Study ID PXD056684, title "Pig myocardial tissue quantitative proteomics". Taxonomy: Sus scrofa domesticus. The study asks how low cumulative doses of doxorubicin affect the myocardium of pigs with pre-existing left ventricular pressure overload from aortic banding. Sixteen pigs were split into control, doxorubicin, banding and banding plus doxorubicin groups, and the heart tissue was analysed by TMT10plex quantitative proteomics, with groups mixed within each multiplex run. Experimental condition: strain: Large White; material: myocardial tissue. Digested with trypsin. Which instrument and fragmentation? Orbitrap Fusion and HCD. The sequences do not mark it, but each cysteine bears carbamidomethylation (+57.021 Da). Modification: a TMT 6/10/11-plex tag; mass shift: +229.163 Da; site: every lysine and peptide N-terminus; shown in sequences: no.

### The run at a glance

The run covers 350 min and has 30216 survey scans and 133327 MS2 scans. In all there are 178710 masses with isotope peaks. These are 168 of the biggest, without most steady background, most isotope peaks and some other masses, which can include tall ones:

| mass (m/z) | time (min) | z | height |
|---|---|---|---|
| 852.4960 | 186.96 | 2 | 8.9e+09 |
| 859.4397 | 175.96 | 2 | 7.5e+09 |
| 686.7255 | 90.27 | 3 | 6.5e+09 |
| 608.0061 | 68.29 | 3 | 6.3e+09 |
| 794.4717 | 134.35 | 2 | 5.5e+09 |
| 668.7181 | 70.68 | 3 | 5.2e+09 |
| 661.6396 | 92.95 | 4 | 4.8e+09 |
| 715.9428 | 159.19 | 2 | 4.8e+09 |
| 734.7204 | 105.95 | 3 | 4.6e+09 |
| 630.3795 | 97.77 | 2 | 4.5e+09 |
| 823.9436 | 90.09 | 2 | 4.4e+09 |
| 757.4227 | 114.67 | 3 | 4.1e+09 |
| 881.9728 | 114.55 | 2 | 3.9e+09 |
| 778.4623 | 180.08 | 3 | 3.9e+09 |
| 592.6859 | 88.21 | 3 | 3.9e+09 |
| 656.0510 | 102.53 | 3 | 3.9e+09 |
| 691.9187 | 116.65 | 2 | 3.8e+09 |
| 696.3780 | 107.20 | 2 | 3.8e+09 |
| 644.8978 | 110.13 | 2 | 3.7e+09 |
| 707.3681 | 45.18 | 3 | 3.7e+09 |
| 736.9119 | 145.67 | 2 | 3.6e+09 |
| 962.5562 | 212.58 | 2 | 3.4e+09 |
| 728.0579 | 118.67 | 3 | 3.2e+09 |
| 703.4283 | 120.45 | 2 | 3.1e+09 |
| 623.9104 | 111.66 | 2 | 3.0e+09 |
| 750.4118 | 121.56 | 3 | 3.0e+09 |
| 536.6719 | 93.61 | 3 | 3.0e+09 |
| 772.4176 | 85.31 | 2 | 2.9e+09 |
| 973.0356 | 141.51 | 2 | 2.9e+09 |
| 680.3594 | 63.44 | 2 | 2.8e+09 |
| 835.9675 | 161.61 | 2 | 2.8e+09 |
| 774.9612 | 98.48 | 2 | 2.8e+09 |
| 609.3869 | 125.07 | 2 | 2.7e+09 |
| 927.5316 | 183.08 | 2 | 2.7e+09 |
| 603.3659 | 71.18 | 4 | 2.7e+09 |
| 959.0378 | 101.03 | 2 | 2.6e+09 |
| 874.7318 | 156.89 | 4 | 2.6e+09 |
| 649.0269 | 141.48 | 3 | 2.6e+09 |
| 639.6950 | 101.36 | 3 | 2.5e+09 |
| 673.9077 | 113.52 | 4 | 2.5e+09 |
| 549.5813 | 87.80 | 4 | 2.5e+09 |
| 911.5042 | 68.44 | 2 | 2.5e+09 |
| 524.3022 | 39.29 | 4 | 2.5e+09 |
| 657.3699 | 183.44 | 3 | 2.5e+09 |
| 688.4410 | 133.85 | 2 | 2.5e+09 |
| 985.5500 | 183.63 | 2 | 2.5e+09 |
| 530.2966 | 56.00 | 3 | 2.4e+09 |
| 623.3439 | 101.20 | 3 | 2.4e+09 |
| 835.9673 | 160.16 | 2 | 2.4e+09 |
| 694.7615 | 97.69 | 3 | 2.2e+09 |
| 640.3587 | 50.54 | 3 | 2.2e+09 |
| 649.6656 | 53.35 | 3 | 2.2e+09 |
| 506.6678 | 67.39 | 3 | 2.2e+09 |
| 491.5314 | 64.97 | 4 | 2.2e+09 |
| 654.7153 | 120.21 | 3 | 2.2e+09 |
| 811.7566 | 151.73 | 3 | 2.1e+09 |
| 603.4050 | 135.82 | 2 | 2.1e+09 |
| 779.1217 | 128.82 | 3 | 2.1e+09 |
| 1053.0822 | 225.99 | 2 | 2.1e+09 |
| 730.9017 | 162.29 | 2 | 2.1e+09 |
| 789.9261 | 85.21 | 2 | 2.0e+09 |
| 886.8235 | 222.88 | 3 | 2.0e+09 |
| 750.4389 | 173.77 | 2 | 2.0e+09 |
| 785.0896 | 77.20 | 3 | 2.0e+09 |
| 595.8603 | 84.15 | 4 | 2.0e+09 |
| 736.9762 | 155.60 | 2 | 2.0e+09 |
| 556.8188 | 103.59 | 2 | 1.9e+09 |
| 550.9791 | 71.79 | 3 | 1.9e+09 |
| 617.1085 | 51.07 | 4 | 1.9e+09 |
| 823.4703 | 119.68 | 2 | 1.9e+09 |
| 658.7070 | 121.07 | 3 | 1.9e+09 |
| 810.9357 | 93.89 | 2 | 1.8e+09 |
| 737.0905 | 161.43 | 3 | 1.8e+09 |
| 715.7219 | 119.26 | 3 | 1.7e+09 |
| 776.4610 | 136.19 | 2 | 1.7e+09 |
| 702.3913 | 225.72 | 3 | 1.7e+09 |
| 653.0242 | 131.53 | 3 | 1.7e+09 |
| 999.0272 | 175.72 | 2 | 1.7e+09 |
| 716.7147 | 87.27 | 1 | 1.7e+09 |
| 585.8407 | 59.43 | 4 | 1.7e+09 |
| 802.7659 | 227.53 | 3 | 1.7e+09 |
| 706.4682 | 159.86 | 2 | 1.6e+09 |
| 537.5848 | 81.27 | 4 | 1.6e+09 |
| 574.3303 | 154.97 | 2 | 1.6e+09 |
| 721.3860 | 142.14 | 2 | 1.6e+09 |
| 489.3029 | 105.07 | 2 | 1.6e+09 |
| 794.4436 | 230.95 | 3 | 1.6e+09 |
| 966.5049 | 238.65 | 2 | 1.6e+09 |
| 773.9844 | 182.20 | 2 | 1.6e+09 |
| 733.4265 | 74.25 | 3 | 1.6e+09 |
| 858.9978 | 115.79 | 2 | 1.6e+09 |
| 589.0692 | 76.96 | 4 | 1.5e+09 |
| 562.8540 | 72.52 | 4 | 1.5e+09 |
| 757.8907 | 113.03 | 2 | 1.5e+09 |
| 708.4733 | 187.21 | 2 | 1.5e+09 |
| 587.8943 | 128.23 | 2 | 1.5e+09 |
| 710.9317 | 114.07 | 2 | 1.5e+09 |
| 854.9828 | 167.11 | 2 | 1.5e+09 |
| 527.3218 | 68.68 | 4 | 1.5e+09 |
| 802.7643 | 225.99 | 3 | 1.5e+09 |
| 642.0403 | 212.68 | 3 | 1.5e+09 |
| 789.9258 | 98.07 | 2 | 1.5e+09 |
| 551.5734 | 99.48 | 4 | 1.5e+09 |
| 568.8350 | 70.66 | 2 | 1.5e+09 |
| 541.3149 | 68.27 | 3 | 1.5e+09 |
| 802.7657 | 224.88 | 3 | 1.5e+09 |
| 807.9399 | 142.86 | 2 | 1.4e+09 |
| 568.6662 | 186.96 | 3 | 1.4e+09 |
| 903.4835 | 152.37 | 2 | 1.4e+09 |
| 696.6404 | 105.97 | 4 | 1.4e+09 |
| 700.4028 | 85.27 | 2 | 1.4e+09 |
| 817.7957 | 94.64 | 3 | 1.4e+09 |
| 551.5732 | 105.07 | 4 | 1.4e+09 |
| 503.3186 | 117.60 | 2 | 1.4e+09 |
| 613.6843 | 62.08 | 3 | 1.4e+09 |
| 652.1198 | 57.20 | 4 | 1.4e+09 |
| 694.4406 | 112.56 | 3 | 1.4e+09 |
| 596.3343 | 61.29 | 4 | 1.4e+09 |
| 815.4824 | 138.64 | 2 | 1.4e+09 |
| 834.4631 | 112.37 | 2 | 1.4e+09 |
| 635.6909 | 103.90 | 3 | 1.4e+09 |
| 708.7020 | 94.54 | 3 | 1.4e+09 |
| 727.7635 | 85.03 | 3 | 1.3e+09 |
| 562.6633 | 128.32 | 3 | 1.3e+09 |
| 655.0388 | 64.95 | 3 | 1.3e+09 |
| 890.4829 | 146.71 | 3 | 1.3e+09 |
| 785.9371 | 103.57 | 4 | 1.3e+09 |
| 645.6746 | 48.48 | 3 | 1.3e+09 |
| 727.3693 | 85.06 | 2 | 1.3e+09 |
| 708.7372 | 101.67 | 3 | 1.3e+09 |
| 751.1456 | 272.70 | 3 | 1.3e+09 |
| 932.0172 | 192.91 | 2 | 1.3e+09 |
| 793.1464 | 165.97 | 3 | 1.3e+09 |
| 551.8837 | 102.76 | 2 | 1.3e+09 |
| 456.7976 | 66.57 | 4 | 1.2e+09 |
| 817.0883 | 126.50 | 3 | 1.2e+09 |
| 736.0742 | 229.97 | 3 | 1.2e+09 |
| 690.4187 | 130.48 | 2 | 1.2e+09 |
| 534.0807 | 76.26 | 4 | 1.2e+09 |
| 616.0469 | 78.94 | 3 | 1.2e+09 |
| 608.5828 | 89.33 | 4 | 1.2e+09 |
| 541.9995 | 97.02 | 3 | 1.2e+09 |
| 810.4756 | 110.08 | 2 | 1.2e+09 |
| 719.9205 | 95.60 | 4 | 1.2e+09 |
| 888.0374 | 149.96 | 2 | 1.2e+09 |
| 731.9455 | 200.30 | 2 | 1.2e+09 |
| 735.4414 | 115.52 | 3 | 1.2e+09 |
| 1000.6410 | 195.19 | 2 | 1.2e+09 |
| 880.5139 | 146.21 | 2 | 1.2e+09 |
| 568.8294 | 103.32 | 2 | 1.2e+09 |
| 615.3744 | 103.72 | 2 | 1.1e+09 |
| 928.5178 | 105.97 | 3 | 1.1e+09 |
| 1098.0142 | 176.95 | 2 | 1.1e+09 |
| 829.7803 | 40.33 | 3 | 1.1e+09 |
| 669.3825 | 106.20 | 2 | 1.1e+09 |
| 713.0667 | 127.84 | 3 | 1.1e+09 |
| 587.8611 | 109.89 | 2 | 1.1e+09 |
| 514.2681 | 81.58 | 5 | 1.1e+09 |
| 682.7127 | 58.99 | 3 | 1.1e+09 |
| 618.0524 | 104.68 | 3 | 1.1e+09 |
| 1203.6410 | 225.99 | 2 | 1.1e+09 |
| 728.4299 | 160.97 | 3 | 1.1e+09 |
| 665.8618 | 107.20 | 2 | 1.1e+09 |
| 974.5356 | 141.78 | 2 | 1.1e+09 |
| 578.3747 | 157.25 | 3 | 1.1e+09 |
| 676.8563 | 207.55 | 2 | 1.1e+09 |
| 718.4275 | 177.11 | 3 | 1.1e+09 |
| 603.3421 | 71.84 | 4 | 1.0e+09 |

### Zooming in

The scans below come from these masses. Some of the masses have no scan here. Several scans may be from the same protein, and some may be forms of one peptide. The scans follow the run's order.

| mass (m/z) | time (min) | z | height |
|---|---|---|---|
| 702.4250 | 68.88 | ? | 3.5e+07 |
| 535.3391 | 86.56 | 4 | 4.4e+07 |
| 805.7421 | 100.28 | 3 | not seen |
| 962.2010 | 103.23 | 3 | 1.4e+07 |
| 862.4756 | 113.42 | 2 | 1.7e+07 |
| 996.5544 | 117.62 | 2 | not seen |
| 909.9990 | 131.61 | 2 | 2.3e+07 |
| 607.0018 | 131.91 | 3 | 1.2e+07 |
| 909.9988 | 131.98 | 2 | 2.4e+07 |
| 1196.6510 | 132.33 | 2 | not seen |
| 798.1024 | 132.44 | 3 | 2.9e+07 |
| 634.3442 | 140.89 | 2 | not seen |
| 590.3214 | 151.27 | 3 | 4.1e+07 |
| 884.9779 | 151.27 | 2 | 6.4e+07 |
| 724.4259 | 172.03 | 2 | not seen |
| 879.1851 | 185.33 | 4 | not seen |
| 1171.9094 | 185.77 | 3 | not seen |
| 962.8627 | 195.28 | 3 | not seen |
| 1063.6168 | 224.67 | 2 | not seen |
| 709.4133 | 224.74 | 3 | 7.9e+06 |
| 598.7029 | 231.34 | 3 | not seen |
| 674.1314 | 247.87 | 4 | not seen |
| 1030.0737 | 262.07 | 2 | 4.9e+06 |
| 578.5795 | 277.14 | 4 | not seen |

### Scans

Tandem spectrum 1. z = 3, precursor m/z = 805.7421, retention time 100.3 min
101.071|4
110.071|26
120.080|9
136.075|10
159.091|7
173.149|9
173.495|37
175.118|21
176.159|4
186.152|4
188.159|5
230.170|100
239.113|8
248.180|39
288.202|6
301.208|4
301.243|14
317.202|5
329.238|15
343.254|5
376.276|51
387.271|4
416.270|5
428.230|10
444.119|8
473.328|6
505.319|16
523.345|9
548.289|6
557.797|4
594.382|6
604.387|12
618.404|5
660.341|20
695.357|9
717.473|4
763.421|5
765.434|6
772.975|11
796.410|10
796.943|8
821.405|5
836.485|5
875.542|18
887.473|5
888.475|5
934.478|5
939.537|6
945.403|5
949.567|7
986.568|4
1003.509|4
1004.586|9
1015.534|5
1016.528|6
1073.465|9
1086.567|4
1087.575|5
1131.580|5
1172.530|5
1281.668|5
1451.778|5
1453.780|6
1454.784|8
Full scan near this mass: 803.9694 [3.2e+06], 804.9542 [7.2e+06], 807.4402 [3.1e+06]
Proposed peptides:
- RPEQDTWAAQEQELESLR (0.90)
Protein: Coiled-coil domain-containing protein 22 (CCDC22, A0A8D1UY53)
Peak labels:
101.071 → Q immonium
159.091 → W immonium
175.118 → y1
230.170 → tag ion
288.202 → y2
428.230 → b5 2+
1003.509 → y8
1131.580 → y9
Apparently also in the isolation window: VSEDLNQAFK (2+, m/z 804.95): y1 376.276, b2 416.270, y2 523.345, y3 594.382, b4 660.341, y5 836.485, b6 887.473, y6 949.567, b7 1015.534, b8 1086.567

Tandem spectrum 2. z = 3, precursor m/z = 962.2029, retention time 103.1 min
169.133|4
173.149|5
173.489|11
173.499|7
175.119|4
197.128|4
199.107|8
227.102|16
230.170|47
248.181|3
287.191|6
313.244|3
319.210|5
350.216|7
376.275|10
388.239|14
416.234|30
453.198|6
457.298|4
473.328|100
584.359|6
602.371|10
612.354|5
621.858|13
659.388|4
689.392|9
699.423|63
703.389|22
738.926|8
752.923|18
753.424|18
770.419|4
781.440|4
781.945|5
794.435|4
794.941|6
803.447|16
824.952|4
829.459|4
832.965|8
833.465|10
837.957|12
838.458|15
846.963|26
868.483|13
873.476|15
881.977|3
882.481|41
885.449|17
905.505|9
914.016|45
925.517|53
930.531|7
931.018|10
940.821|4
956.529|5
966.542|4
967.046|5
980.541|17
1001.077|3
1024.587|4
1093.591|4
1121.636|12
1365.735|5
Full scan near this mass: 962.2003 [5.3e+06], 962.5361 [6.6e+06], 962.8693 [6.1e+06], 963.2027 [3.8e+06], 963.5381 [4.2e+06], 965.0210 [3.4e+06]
Proposed peptides:
- GEPVSADKYVTSAPVPEPEPK (0.99)
Protein: Ig mu chain C region (A0A8D0WBN2)
Peak labels:
169.133 → internal-PV-CO
197.128 → internal-PV
199.107 → internal-EP-CO
227.102 → internal-EP
230.170 → tag ion
287.191 → b1
350.216 → y4 2+
376.275 → y1
388.239 → a2
416.234 → b2
453.198 → internal-PEPE
473.328 → y2
584.359 → y3-H2O
602.371 → y3
612.354 → b4
621.858 → b8 2+
699.423 → y4
703.389 → b9 2+
752.923 → b10 2+
753.424 → b10 2+ isotope
770.419 → b6
794.435 → b11-H2O 2+
794.941 → b11-NH3 2+
803.447 → b11 2+
837.957 → b12-H2O 2+
838.458 → b12-H2O 2+ isotope
846.963 → b12 2+
873.476 → b13-H2O 2+
882.481 → b13 2+
885.449 → b7
925.517 → y6
956.529 → p-NH3 3+
980.541 → b15 2+
1024.587 → y7
1093.591 → b17 2+
1121.636 → y8

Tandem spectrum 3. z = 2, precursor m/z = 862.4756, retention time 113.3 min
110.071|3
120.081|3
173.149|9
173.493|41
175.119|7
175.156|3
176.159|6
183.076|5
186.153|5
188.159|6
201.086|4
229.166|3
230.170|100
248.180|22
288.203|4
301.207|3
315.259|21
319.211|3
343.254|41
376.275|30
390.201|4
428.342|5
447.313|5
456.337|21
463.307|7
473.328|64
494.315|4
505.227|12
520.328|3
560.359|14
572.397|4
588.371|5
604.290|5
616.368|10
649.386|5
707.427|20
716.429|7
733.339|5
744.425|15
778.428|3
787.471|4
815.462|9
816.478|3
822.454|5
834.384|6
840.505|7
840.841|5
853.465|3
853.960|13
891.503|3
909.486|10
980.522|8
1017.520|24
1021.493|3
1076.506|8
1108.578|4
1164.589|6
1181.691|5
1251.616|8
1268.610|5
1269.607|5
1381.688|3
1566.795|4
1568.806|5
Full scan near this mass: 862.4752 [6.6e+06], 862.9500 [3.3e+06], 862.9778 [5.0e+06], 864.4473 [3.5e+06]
Proposed peptides:
- LICQASDFSPK (0.99)
Protein: Ig mu chain C region (A0A8D0WBN2)
Peak labels:
120.081 → F immonium
230.170 → tag ion
315.259 → a1
343.254 → b1
376.275 → y1
428.342 → a2
456.337 → b2
473.328 → y2
560.359 → y3
588.371 → a3
616.368 → b3
707.427 → y4
716.429 → a4
744.425 → b4
787.471 → a5
815.462 → b5
822.454 → y5
853.465 → p-H2O 2+
853.960 → p-NH3 2+
909.486 → y6
980.522 → y7
1017.520 → b7
1108.578 → y8
1164.589 → b8
1251.616 → b9
1268.610 → y9
1269.607 → y9 isotope
1381.688 → y10

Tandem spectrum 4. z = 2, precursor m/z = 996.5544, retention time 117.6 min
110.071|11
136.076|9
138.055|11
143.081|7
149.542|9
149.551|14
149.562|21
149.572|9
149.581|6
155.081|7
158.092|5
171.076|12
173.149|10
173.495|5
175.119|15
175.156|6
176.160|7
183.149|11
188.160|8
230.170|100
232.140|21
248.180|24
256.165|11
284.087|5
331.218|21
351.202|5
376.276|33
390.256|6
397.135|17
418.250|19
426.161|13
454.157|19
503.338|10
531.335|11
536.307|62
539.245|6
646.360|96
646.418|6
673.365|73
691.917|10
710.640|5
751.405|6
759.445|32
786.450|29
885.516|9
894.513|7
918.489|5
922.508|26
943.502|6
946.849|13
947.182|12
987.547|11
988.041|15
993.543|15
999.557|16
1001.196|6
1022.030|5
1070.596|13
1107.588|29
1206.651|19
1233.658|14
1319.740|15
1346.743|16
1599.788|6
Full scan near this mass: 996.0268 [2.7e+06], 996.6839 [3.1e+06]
Proposed peptides:
- TSLDLYANVIHCK (0.99)
Protein: Isocitrate dehydrogenase [NAD] subunit, mitochondrial (A0A4X1T2K9)
Peak labels:
110.071 → H immonium
136.076 → Y immonium
230.170 → tag ion
331.218 → b1
376.276 → y1
390.256 → a2
418.250 → b2
503.338 → a3
531.335 → b3
536.307 → y2
646.360 → b4
673.365 → y3
759.445 → b5
786.450 → y4
885.516 → y5
894.513 → a6
922.508 → b6
987.547 → p-H2O 2+
988.041 → p-NH3 2+
993.543 → b7
999.557 → y6
1070.596 → y7
1107.588 → b8
1206.651 → b9
1233.658 → y8
1319.740 → b10
1346.743 → y9

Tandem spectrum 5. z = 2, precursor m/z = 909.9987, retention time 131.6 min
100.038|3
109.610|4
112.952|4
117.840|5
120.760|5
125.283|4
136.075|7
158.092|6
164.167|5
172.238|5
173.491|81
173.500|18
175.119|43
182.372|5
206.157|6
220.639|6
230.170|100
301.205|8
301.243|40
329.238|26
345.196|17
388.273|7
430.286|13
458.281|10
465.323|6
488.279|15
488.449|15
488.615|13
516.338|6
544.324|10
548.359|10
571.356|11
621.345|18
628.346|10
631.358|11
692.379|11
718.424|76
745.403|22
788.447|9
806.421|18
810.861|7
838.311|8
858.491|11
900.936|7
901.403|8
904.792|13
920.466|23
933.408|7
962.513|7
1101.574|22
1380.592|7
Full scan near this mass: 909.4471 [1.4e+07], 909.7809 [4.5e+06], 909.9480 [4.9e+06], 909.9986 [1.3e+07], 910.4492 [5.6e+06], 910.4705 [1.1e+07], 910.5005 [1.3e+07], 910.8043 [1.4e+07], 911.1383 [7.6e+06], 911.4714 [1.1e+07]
Proposed peptides:
- VSSQNIQDFPSVLR (0.99)
Protein: Ig mu chain C region (A0A8D0WBN2)
Peak labels:
158.092 → y1-NH3
175.119 → y1
230.170 → tag ion
301.243 → a1
329.238 → b1
388.273 → a2
571.356 → y5
631.358 → b4
718.424 → y6
745.403 → b5
858.491 → b6
1101.574 → b8

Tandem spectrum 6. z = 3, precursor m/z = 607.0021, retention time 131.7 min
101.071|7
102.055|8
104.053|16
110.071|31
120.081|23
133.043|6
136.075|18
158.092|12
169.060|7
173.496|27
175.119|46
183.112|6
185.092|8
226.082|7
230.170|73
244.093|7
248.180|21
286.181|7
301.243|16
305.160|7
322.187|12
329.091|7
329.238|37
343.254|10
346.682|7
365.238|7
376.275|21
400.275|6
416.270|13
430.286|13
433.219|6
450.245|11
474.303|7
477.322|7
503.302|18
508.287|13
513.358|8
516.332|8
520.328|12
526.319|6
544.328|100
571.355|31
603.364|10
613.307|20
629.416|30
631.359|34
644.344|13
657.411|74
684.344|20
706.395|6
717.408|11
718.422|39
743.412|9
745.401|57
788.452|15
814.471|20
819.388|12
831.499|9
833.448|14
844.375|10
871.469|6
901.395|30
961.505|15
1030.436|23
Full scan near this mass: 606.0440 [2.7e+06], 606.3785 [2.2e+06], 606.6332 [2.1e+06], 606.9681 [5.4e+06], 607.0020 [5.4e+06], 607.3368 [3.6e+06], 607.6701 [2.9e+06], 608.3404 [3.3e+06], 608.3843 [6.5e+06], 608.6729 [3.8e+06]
Same neutral mass as scan 5, at another charge and at about the same time. Recurring here: scan 5's b1, b4, b5, y1, y5 and y6.
Proposed peptides:
- VSSQNIQDFPSVLR (0.99)
Protein: Ig mu chain C region (A0A8D0WBN2)
Peak labels:
101.071 → Q immonium
120.081 → F immonium
158.092 → y1-NH3
175.119 → y1
230.170 → tag ion
286.181 → y5 2+
301.243 → a1
329.238 → b1
416.270 → b2
474.303 → y4
503.302 → b3
571.355 → y5
603.364 → a4
631.359 → b4
717.408 → a5
718.422 → y6
745.401 → b5
833.448 → y7
961.505 → y8
Apparently also in the isolation window: VTNLMEGCAYQFR (3+, m/z 606.63): y2 322.187, b2 430.286, y3 450.245, b3 544.328, y4 613.307, b4 657.411, y5 684.344, b5 788.452, y6 844.375, y7 901.395, y8 1030.436

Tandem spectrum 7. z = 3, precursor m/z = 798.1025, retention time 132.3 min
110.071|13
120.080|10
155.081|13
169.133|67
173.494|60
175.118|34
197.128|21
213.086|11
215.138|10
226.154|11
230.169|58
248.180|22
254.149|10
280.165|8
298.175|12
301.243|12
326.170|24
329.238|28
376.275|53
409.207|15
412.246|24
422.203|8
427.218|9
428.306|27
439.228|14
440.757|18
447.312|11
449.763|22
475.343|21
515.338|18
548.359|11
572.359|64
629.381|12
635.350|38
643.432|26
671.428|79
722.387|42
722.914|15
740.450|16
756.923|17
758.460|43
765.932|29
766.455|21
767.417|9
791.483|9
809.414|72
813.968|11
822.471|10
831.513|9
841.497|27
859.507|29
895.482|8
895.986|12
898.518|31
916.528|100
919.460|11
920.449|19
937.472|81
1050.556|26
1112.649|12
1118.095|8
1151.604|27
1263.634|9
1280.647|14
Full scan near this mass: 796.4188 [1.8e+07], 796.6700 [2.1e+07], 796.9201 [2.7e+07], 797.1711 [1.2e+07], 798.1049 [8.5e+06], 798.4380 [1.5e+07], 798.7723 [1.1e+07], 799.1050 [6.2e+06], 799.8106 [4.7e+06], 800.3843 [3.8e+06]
Proposed peptides:
- VVSGVSTGPVETLQSSPVTYR (0.99)
Protein: Ig mu chain C region (A0A8D0WBN2)
Peak labels:
155.081 → internal-GP
169.133 → internal-PV-CO
175.118 → y1
197.128 → internal-PV
215.138 → internal-TL
230.169 → tag ion
254.149 → internal-GPV
280.165 → internal-PVT-H2O
298.175 → internal-PVT
301.243 → a1
326.170 → internal-PVE
329.238 → b1
422.203 → y3-NH3
427.218 → internal-PVET
428.306 → b2
439.228 → y3
515.338 → b3
572.359 → b4
635.350 → y5
643.432 → a5
671.428 → b5
722.387 → y6
740.450 → b6-H2O
758.460 → b6
809.414 → y7
831.513 → a7
841.497 → b7-H2O
859.507 → b7
898.518 → b8-H2O
916.528 → b8
919.460 → y8-H2O
920.449 → y8-NH3
937.472 → y8
1050.556 → y9
1112.649 → b10
1151.604 → y10
1280.647 → y11

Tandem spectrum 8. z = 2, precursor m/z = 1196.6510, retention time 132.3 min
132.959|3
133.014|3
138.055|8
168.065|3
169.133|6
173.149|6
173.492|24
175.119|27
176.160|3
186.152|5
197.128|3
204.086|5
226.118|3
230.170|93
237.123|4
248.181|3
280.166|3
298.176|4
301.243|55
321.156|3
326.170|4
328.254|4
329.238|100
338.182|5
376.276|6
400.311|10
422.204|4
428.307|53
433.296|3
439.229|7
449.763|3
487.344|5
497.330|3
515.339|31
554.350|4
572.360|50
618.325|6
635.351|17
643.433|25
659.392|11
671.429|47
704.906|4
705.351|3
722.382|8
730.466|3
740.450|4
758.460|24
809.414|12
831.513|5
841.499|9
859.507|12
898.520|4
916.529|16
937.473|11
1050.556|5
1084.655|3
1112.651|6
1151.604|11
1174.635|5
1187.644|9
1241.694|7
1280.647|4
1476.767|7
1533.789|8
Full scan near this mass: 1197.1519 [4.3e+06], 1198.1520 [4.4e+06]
Same neutral mass as scan 7, in a different charge state and at about the same time. The peaks in common include that scan's y3, y5, y6, y7, y8, y9, y10 and y11.
Proposed peptides:
- VVSGVSTGPVETLQSSPVTYR (0.99)
Protein: Ig mu chain C region (A0A8D0WBN2)
Peak labels:
169.133 → internal-PV-CO
175.119 → y1
197.128 → internal-PV
230.170 → tag ion
280.166 → internal-PVT-H2O
298.176 → internal-PVT
301.243 → a1
321.156 → y2-NH3
326.170 → internal-PVE
329.238 → b1
338.182 → y2
400.311 → a2
422.204 → y3-NH3
428.307 → b2
439.229 → y3
487.344 → a3
497.330 → b3-H2O
515.339 → b3
554.350 → b4-H2O
572.360 → b4
618.325 → y5-NH3
635.351 → y5
643.433 → a5
671.429 → b5
705.351 → y6-NH3
722.382 → y6
730.466 → a6
740.450 → b6-H2O
758.460 → b6
809.414 → y7
831.513 → a7
841.499 → b7-H2O
859.507 → b7
898.520 → b8-H2O
916.529 → b8
937.473 → y8
1050.556 → y9
1084.655 → a10
1112.651 → b10
1151.604 → y10
1187.644 → p-H2O 2+
1241.694 → b11
1280.647 → y11
1476.767 → y13
1533.789 → y14

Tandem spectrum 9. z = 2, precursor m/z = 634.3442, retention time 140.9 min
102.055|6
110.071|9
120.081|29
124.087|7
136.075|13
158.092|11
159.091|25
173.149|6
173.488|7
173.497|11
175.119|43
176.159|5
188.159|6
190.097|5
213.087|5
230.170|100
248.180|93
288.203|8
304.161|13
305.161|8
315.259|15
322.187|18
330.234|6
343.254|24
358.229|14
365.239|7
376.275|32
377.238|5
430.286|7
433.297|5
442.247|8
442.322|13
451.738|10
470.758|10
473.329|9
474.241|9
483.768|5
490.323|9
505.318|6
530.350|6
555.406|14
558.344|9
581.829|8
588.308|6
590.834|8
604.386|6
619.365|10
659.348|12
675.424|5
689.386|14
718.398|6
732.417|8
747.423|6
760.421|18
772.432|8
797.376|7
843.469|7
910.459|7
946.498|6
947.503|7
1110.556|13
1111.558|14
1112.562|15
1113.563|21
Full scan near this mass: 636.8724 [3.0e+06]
Proposed peptides:
- QISMAWFR (0.99)
Protein: Ig mu chain C region (A0A8D0WBN2)
Peak labels:
120.081 → F immonium
158.092 → y1-NH3
159.091 → W immonium
175.119 → y1
230.170 → tag ion
305.161 → y2-NH3
322.187 → y2
330.234 → a1
358.229 → b1
530.350 → a3
558.344 → b3
689.386 → b4
760.421 → b5
797.376 → y6
910.459 → y7
946.498 → b6
947.503 → b6 isotope

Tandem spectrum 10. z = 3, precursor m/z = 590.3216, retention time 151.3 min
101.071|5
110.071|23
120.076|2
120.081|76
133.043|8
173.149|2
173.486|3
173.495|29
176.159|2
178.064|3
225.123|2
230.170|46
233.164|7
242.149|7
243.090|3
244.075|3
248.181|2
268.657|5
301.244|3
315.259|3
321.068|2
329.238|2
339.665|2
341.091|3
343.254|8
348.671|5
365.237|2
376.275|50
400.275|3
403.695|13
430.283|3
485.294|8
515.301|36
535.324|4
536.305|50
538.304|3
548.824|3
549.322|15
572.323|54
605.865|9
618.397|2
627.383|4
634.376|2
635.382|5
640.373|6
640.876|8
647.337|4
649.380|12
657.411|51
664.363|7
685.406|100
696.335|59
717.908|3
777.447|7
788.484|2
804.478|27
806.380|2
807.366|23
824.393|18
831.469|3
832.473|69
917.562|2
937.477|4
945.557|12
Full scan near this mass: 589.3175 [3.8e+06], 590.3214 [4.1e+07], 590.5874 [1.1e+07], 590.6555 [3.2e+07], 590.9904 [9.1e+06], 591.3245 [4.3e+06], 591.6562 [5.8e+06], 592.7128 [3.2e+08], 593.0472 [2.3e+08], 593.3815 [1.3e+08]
Proposed peptides:
- LGDGLFLQCCK (0.99)
Protein: Isocitrate dehydrogenase [NAD] subunit, mitochondrial (A0A4X1T2K9)
Peak labels:
101.071 → Q immonium
120.081 → F immonium
133.043 → C(cam) immonium
230.170 → tag ion
242.149 → internal-LQ
268.657 → y2 2+
315.259 → a1
321.068 → internal-CC
343.254 → b1
348.671 → y3 2+
376.275 → y1
400.275 → b2
515.301 → b3
536.305 → y2
572.323 → b4
657.411 → a5
685.406 → b5
696.335 → y3
804.478 → a6
806.380 → y4-H2O
807.366 → y4-NH3
824.393 → y4
832.473 → b6
917.562 → a7
937.477 → y5
945.557 → b7

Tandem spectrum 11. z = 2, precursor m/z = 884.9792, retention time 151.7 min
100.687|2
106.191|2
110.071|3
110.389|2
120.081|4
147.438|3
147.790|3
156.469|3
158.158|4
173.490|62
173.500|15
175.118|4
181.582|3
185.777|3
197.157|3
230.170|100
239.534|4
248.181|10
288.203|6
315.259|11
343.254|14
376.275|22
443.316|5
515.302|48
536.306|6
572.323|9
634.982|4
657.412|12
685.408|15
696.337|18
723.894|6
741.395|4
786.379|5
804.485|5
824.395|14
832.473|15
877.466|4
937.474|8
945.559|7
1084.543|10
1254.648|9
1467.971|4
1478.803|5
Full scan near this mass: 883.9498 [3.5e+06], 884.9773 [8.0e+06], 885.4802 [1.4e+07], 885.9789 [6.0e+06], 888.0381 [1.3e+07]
Same neutral mass as scan 10, in a different charge state and at about the same time. Shared peaks include that scan's b5, b6, b7, y1, y2, y3, y4 and y5.
Proposed peptides:
- LGDGLFLQCCK (0.99)
Protein: Isocitrate dehydrogenase [NAD] subunit, mitochondrial (A0A4X1T2K9)
Peak labels:
120.081 → F immonium
230.170 → tag ion
315.259 → a1
343.254 → b1
376.275 → y1
515.302 → b3
536.306 → y2
572.323 → b4
657.412 → a5
685.408 → b5
696.337 → y3
804.485 → a6
824.395 → y4
832.473 → b6
937.474 → y5
945.559 → b7
1084.543 → y6
1254.648 → y8

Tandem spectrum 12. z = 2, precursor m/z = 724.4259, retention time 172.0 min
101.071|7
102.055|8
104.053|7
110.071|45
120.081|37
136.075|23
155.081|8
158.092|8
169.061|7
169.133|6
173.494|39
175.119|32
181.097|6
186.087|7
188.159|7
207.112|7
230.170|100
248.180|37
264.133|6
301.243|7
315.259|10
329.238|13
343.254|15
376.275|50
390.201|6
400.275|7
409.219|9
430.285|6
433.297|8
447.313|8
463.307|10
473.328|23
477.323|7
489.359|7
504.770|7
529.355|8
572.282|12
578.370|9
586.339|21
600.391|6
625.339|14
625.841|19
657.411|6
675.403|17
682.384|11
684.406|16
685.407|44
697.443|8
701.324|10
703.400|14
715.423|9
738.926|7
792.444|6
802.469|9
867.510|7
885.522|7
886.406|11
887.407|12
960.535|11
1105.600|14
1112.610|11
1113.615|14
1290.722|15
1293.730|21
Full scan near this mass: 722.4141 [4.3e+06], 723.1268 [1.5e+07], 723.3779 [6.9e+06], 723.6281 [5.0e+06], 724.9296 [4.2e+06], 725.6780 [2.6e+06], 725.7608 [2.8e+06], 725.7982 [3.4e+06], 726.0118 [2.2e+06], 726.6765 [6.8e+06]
Proposed peptides:
- LSCLVTGLVTR (0.90)
Protein: Ig mu chain C region (A0A8D0WBN2)
Peak labels:
158.092 → y1-NH3
175.119 → y1
230.170 → tag ion
315.259 → a1
343.254 → b1
430.285 → b2
675.403 → a4
703.400 → b4
715.423 → p-H2O 2+
802.469 → b5
960.535 → b7
1105.600 → y10
Apparently also in the isolation window: VAEGVPTTQHLLPGLMEGQEYSFR (4+, m/z 722.88): b2 400.275, y3 409.219, y4 572.282, b4 586.339, b5 685.407, y5 701.324, y7 886.406, b9 1112.610

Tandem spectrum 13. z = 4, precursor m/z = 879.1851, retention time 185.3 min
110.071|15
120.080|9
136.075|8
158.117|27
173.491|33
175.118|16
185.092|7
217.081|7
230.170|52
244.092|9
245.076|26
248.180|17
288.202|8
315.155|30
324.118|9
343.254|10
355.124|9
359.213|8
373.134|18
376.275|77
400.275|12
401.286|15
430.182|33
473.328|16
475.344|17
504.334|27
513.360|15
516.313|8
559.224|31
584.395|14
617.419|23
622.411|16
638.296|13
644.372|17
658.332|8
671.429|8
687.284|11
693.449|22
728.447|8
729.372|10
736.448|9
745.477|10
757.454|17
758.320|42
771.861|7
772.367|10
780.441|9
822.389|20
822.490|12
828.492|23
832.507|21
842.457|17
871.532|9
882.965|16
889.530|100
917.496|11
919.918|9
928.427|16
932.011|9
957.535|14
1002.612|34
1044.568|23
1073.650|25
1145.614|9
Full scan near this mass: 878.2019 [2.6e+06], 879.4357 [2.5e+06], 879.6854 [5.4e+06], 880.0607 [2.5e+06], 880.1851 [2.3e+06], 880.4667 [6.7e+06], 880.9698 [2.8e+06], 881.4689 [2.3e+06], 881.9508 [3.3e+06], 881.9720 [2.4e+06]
Proposed peptides:
- AVLASMDNENMHTPDIGGQGTTSEAIQDIIR (0.99)
Protein: Isocitrate dehydrogenase [NAD] subunit, mitochondrial (A0A4X1T2K9)
Peak labels:
110.071 → H immonium
175.118 → y1
230.170 → tag ion
288.202 → y2
400.275 → b2
401.286 → y3
513.360 → b3
516.313 → y4
584.395 → b4
644.372 → y5
671.429 → b5
757.454 → y6
771.861 → b12 2+
772.367 → b12 2+ isotope
822.389 → b13 2+
828.492 → y7
917.496 → b7
919.918 → b15-NH3 2+
928.427 → b15 2+
957.535 → y8
1044.568 → y9
1145.614 → y10

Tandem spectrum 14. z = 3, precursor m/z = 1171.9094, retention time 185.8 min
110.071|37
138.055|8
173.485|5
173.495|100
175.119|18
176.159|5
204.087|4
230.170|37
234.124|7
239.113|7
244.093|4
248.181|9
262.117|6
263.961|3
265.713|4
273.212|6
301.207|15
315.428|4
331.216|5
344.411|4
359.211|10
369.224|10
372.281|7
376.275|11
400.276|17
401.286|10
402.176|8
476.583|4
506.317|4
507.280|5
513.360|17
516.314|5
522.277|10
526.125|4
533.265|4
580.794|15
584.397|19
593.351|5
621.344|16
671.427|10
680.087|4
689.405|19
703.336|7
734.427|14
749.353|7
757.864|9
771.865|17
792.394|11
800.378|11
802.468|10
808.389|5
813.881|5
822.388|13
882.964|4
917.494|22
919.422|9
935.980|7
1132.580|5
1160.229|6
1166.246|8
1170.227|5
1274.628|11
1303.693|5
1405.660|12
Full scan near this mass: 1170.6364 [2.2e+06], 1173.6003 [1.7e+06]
Same neutral mass as scan 13, in a different charge state and at about the same time. The peaks in common include scan 13's b4, b5, b7, b12 2+, b13 2+, y1, y3 and y4.
Proposed peptides:
- AVLASMDNENMHTPDIGGQGTTSEAIQDIIR (0.99)
Protein: Isocitrate dehydrogenase [NAD] subunit, mitochondrial (A0A4X1T2K9)
Peak labels:
110.071 → H immonium
175.119 → y1
230.170 → tag ion
273.212 → a1
301.207 → b1
372.281 → a2
400.276 → b2
401.286 → y3
513.360 → b3
516.314 → y4
584.397 → b4
671.427 → b5
771.865 → b12 2+
802.468 → b6
813.881 → b13-NH3 2+
822.388 → b13 2+
917.494 → b7
919.422 → b15-H2O 2+
935.980 → y18 2+
1274.628 → b10
1303.693 → y12
1405.660 → b11

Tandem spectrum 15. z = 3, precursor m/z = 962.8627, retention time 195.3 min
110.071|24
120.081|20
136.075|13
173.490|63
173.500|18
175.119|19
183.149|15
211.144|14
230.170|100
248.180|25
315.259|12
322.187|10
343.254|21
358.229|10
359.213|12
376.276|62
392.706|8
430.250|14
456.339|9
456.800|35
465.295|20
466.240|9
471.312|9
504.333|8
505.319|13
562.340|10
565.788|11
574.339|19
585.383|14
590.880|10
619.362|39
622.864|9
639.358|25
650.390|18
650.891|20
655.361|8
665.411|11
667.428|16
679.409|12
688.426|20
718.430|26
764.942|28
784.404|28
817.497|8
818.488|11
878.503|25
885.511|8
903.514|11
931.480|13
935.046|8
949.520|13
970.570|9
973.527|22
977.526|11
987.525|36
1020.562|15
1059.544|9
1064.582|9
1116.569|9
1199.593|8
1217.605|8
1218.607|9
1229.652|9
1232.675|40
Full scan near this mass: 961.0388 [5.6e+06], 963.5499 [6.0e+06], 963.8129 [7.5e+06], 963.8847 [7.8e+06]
Proposed peptides:
- AEPQEFQASPLLLPAPTQVPQPAAR as its M+1 isotope (0.90)
Protein: Coiled-coil domain-containing protein 22 (CCDC22, A0A8D1UY53)
Peak labels:
120.081 → F immonium
175.119 → y1
230.170 → tag ion
430.250 → b2
639.358 → y6
655.361 → b4
784.404 → b5
878.503 → y17 2+
931.480 → b6
949.520 → y9-H2O
1059.544 → b7
1064.582 → y10
1199.593 → b9-H2O
1217.605 → b9
1218.607 → b9 isotope
1232.675 → y12

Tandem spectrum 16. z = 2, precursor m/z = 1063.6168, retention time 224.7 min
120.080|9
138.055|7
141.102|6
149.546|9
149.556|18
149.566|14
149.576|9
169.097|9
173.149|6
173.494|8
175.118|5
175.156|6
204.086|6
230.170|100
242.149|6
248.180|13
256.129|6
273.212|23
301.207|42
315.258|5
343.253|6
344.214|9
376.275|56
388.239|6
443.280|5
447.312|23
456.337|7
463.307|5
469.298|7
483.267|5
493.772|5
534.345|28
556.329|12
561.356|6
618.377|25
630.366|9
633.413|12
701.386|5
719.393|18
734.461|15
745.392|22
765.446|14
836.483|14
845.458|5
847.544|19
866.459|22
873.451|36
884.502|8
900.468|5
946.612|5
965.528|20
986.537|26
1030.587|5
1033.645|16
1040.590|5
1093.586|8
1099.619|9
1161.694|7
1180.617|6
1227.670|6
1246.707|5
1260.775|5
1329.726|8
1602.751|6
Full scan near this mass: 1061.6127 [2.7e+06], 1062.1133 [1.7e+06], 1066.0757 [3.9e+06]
Proposed peptides:
- APASYFVQSVLTVSAK (0.99)
Protein: Ig mu chain C region (A0A8D0WBN2)
Peak labels:
120.080 → F immonium
141.102 → internal-PA-CO
169.097 → internal-PA
230.170 → tag ion
256.129 → internal-PAS
273.212 → a1
301.207 → b1
376.275 → y1
447.312 → y2
469.298 → b3
534.345 → y3
556.329 → b4
633.413 → y4
701.386 → b5-H2O
719.393 → b5
734.461 → y5
847.544 → y6
866.459 → b6
946.612 → y7
965.528 → b7
1033.645 → y8
1093.586 → b8
1161.694 → y9
1180.617 → b9
1260.775 → y10

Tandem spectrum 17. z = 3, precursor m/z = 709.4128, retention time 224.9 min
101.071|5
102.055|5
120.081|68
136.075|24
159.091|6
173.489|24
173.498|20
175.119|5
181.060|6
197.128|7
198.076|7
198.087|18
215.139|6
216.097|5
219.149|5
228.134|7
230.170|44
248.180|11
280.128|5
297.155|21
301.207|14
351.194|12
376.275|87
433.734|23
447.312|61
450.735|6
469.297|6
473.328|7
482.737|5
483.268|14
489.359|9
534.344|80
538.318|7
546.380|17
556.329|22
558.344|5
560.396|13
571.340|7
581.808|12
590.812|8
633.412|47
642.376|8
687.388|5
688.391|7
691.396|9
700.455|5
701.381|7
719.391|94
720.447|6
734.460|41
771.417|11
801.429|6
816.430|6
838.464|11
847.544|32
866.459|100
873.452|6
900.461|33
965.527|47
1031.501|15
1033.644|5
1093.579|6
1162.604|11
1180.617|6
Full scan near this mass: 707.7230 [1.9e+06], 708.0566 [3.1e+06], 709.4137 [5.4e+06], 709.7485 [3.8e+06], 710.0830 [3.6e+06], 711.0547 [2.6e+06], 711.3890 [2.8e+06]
The same neutral mass as scan 16, at another charge and at about the same time. Recurring here: that scan's b9, y1, y2, y3, y4, y5, y6 and y8.
Proposed peptides:
- APASYFVQSVLTVSAK (0.99)
Protein: Ig mu chain C region (A0A8D0WBN2)
Peak labels:
101.071 → Q immonium
120.081 → F immonium
136.075 → Y immonium
197.128 → internal-LT-H2O
198.087 → internal-QS-H2O
215.139 → internal-LT
216.097 → internal-QS
228.134 → internal-VQ
230.170 → tag ion
301.207 → b1
376.275 → y1
447.312 → y2
469.297 → b3
534.344 → y3
538.318 → b4-H2O
556.329 → b4
633.412 → y4
691.396 → a5
701.381 → b5-H2O
719.391 → b5
734.460 → y5
838.464 → a6
847.544 → y6
866.459 → b6
965.527 → b7
1033.644 → y8
1093.579 → b8
1162.604 → b9-H2O
1180.617 → b9

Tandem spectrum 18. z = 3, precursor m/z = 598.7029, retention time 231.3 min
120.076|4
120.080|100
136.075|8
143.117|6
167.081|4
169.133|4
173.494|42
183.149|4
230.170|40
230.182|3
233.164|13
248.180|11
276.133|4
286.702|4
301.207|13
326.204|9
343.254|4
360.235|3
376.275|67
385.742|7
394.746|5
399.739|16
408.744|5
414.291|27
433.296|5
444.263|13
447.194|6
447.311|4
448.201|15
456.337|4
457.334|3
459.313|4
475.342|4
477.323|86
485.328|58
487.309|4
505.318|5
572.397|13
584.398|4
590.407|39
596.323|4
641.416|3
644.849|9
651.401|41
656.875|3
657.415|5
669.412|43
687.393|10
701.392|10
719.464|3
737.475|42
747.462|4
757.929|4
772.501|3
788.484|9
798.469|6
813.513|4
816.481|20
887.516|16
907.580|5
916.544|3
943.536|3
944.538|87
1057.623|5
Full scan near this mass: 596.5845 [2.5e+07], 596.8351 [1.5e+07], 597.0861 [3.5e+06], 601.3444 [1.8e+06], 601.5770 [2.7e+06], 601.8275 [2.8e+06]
Proposed peptides:
- AIAPSFAGIFLTK (0.99)
Protein: Ig mu chain C region (A0A8D0WBN2)
Peak labels:
120.080 → F immonium
230.170 → tag ion
276.133 → internal-FAG
286.702 → y3-H2O 2+
301.207 → b1
360.235 → y4-H2O 2+
376.275 → y1
414.291 → b2
457.334 → a3
459.313 → y2-H2O
477.323 → y2
485.328 → b3
572.397 → y3-H2O
590.407 → y3
641.416 → a5
651.401 → b5-H2O
669.412 → b5
719.464 → y4-H2O
737.475 → y4
788.484 → a6
798.469 → b6-H2O
816.481 → b6
887.516 → b7
907.580 → y6
916.544 → a8
944.538 → b8
1057.623 → b9

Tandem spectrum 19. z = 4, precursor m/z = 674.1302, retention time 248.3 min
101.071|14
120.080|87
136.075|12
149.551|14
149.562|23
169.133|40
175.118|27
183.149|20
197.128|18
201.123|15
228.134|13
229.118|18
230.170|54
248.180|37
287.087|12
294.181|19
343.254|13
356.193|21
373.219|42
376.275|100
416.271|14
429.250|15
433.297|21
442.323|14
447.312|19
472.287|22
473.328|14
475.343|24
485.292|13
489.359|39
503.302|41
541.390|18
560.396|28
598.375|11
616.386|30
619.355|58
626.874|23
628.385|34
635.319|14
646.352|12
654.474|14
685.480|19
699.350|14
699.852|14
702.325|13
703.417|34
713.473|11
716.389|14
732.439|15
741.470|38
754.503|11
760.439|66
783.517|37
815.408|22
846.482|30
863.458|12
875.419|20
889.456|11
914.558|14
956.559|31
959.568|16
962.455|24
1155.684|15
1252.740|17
Proposed peptides:
- SVSISGPVVEEQPPVLNIFVPTR (0.99)
Protein: Ig mu chain C region (A0A8D0WBN2)
Peak labels:
101.071 → Q immonium
120.080 → F immonium
175.118 → y1
228.134 → y4-NH3 2+
230.170 → tag ion
294.181 → internal-PPV
356.193 → y3-NH3
373.219 → y3
416.271 → b2
472.287 → y4
485.292 → b3-H2O
503.302 → b3
598.375 → b4-H2O
616.386 → b4
619.355 → y5
626.874 → y11 2+
703.417 → b5
732.439 → y6
760.439 → b6
846.482 → y7
956.559 → b8
959.568 → y8
1155.684 → y10
1252.740 → y11

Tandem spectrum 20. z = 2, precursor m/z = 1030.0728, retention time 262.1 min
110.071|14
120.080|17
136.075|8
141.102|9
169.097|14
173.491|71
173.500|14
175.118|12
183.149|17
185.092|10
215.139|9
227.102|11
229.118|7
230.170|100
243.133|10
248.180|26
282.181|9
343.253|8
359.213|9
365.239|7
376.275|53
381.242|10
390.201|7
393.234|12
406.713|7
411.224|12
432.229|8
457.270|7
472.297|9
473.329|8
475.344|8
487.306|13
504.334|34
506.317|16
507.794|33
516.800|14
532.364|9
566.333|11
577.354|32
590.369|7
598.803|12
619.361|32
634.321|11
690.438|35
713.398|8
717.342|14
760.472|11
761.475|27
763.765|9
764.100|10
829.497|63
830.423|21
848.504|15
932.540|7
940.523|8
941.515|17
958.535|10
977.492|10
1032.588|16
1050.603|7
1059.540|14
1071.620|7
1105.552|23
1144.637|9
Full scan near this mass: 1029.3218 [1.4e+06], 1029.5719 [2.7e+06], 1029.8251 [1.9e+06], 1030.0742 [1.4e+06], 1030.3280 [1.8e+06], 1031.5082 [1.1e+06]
Proposed peptides: not identified

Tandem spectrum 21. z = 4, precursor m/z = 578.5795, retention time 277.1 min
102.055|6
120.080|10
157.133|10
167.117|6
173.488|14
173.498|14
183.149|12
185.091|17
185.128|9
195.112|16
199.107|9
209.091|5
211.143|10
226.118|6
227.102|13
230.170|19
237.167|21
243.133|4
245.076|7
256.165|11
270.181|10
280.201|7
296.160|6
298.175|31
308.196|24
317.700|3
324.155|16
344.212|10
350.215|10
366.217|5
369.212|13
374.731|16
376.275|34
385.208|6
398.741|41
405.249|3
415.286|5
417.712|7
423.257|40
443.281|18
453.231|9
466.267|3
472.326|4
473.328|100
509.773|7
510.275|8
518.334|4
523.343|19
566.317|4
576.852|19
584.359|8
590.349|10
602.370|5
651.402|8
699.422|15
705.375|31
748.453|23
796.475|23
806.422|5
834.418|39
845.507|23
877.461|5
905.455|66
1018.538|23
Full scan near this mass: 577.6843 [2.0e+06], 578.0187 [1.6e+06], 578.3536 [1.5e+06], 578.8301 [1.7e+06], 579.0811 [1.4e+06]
Proposed peptides:
- NVFDEAILAALEPPEPK (0.99)
Protein: Cell division control protein 42 homolog (CDC42, Q007T2)
Peak labels:
102.055 → E immonium
120.080 → F immonium
157.133 → internal-AI-CO
167.117 → internal-PP-CO
185.128 → internal-AI
195.112 → internal-PP
199.107 → internal-EP-CO
209.091 → internal-EP-H2O
227.102 → internal-EP
230.170 → tag ion
237.167 → y2 2+
243.133 → internal-LE
245.076 → internal-DE
256.165 → internal-LAA
324.155 → internal-EPP
344.212 → b1
350.215 → y4 2+
376.275 → y1
385.208 → internal-AALE
398.741 → y5 2+
415.286 → a2
443.281 → b2
473.328 → y2
584.359 → y3-H2O
590.349 → b3
602.370 → y3
699.422 → y4
705.375 → b4
796.475 → y5
806.422 → a5
834.418 → b5
877.461 → a6
905.455 → b6
1018.538 → b7

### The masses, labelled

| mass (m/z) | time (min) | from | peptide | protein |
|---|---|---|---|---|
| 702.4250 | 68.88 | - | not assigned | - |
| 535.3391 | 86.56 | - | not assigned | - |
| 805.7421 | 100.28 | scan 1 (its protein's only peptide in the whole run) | RPEQDTWAAQEQELESLR | CCDC22 (rests on one peptide) |
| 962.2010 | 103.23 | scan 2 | GEPVSADKYVTSAPVPEPEPK | Ig mu chain C region (A0A8D0WBN2) |
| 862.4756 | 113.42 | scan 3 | LICQASDFSPK | Ig mu chain C region (A0A8D0WBN2) |
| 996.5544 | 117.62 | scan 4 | TSLDLYANVIHCK | Isocitrate dehydrogenase [NAD] subunit, mitochondrial (A0A4X1T2K9) |
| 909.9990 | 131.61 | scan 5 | VSSQNIQDFPSVLR | Ig mu chain C region (A0A8D0WBN2) |
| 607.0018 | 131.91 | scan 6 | VSSQNIQDFPSVLR | Ig mu chain C region (A0A8D0WBN2) |
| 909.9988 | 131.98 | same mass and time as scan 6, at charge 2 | VSSQNIQDFPSVLR | Ig mu chain C region (A0A8D0WBN2) |
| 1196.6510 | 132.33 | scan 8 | VVSGVSTGPVETLQSSPVTYR | Ig mu chain C region (A0A8D0WBN2) |
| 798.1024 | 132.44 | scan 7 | VVSGVSTGPVETLQSSPVTYR | Ig mu chain C region (A0A8D0WBN2) |
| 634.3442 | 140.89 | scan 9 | QISMAWFR | Ig mu chain C region (A0A8D0WBN2) |
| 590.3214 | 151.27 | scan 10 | LGDGLFLQCCK | Isocitrate dehydrogenase [NAD] subunit, mitochondrial (A0A4X1T2K9) |
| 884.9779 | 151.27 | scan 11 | LGDGLFLQCCK | Isocitrate dehydrogenase [NAD] subunit, mitochondrial (A0A4X1T2K9) |
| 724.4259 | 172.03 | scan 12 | LSCLVTGLVTR | Ig mu chain C region (A0A8D0WBN2) |
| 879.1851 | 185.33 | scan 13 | AVLASMDNENMHTPDIGGQGTTSEAIQDIIR | Isocitrate dehydrogenase [NAD] subunit, mitochondrial (A0A4X1T2K9) |
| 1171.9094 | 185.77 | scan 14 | AVLASMDNENMHTPDIGGQGTTSEAIQDIIR | Isocitrate dehydrogenase [NAD] subunit, mitochondrial (A0A4X1T2K9) |
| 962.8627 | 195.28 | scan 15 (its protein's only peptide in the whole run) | AEPQEFQASPLLLPAPTQVPQPAAR as its M+1 isotope | CCDC22 (rests on one peptide) |
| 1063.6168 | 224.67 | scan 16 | APASYFVQSVLTVSAK | Ig mu chain C region (A0A8D0WBN2) |
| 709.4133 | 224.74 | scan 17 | APASYFVQSVLTVSAK | Ig mu chain C region (A0A8D0WBN2) |
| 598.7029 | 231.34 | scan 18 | AIAPSFAGIFLTK | Ig mu chain C region (A0A8D0WBN2) |
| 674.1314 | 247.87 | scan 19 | SVSISGPVVEEQPPVLNIFVPTR | Ig mu chain C region (A0A8D0WBN2) |
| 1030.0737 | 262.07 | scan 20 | not assigned | - |
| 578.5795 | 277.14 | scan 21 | NVFDEAILAALEPPEPK | CDC42 |

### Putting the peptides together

- Scans 1 and 15: 2 peptides of Coiled-coil domain-containing protein 22 (CCDC22, A0A8D1UY53). These scans cover residues 314-338 and 457-474 of its 825 residues.
- Scans 2, 3, 5, 6, 7, 8, 9, 12, 16, 17, 18 and 19: 9 peptides of Ig mu chain C region (A0A8D0WBN2). These scans cover residues 235-248, 285-307, 320-338, 343-363, 412-424, 428-438 and 555-591 of its 662 residues.
- Scans 4, 10, 11, 13 and 14: 3 peptides of Isocitrate dehydrogenase [NAD] subunit, mitochondrial (A0A4X1T2K9). These scans cover residues 136-148, 226-236 and 350-380 of its 446 residues.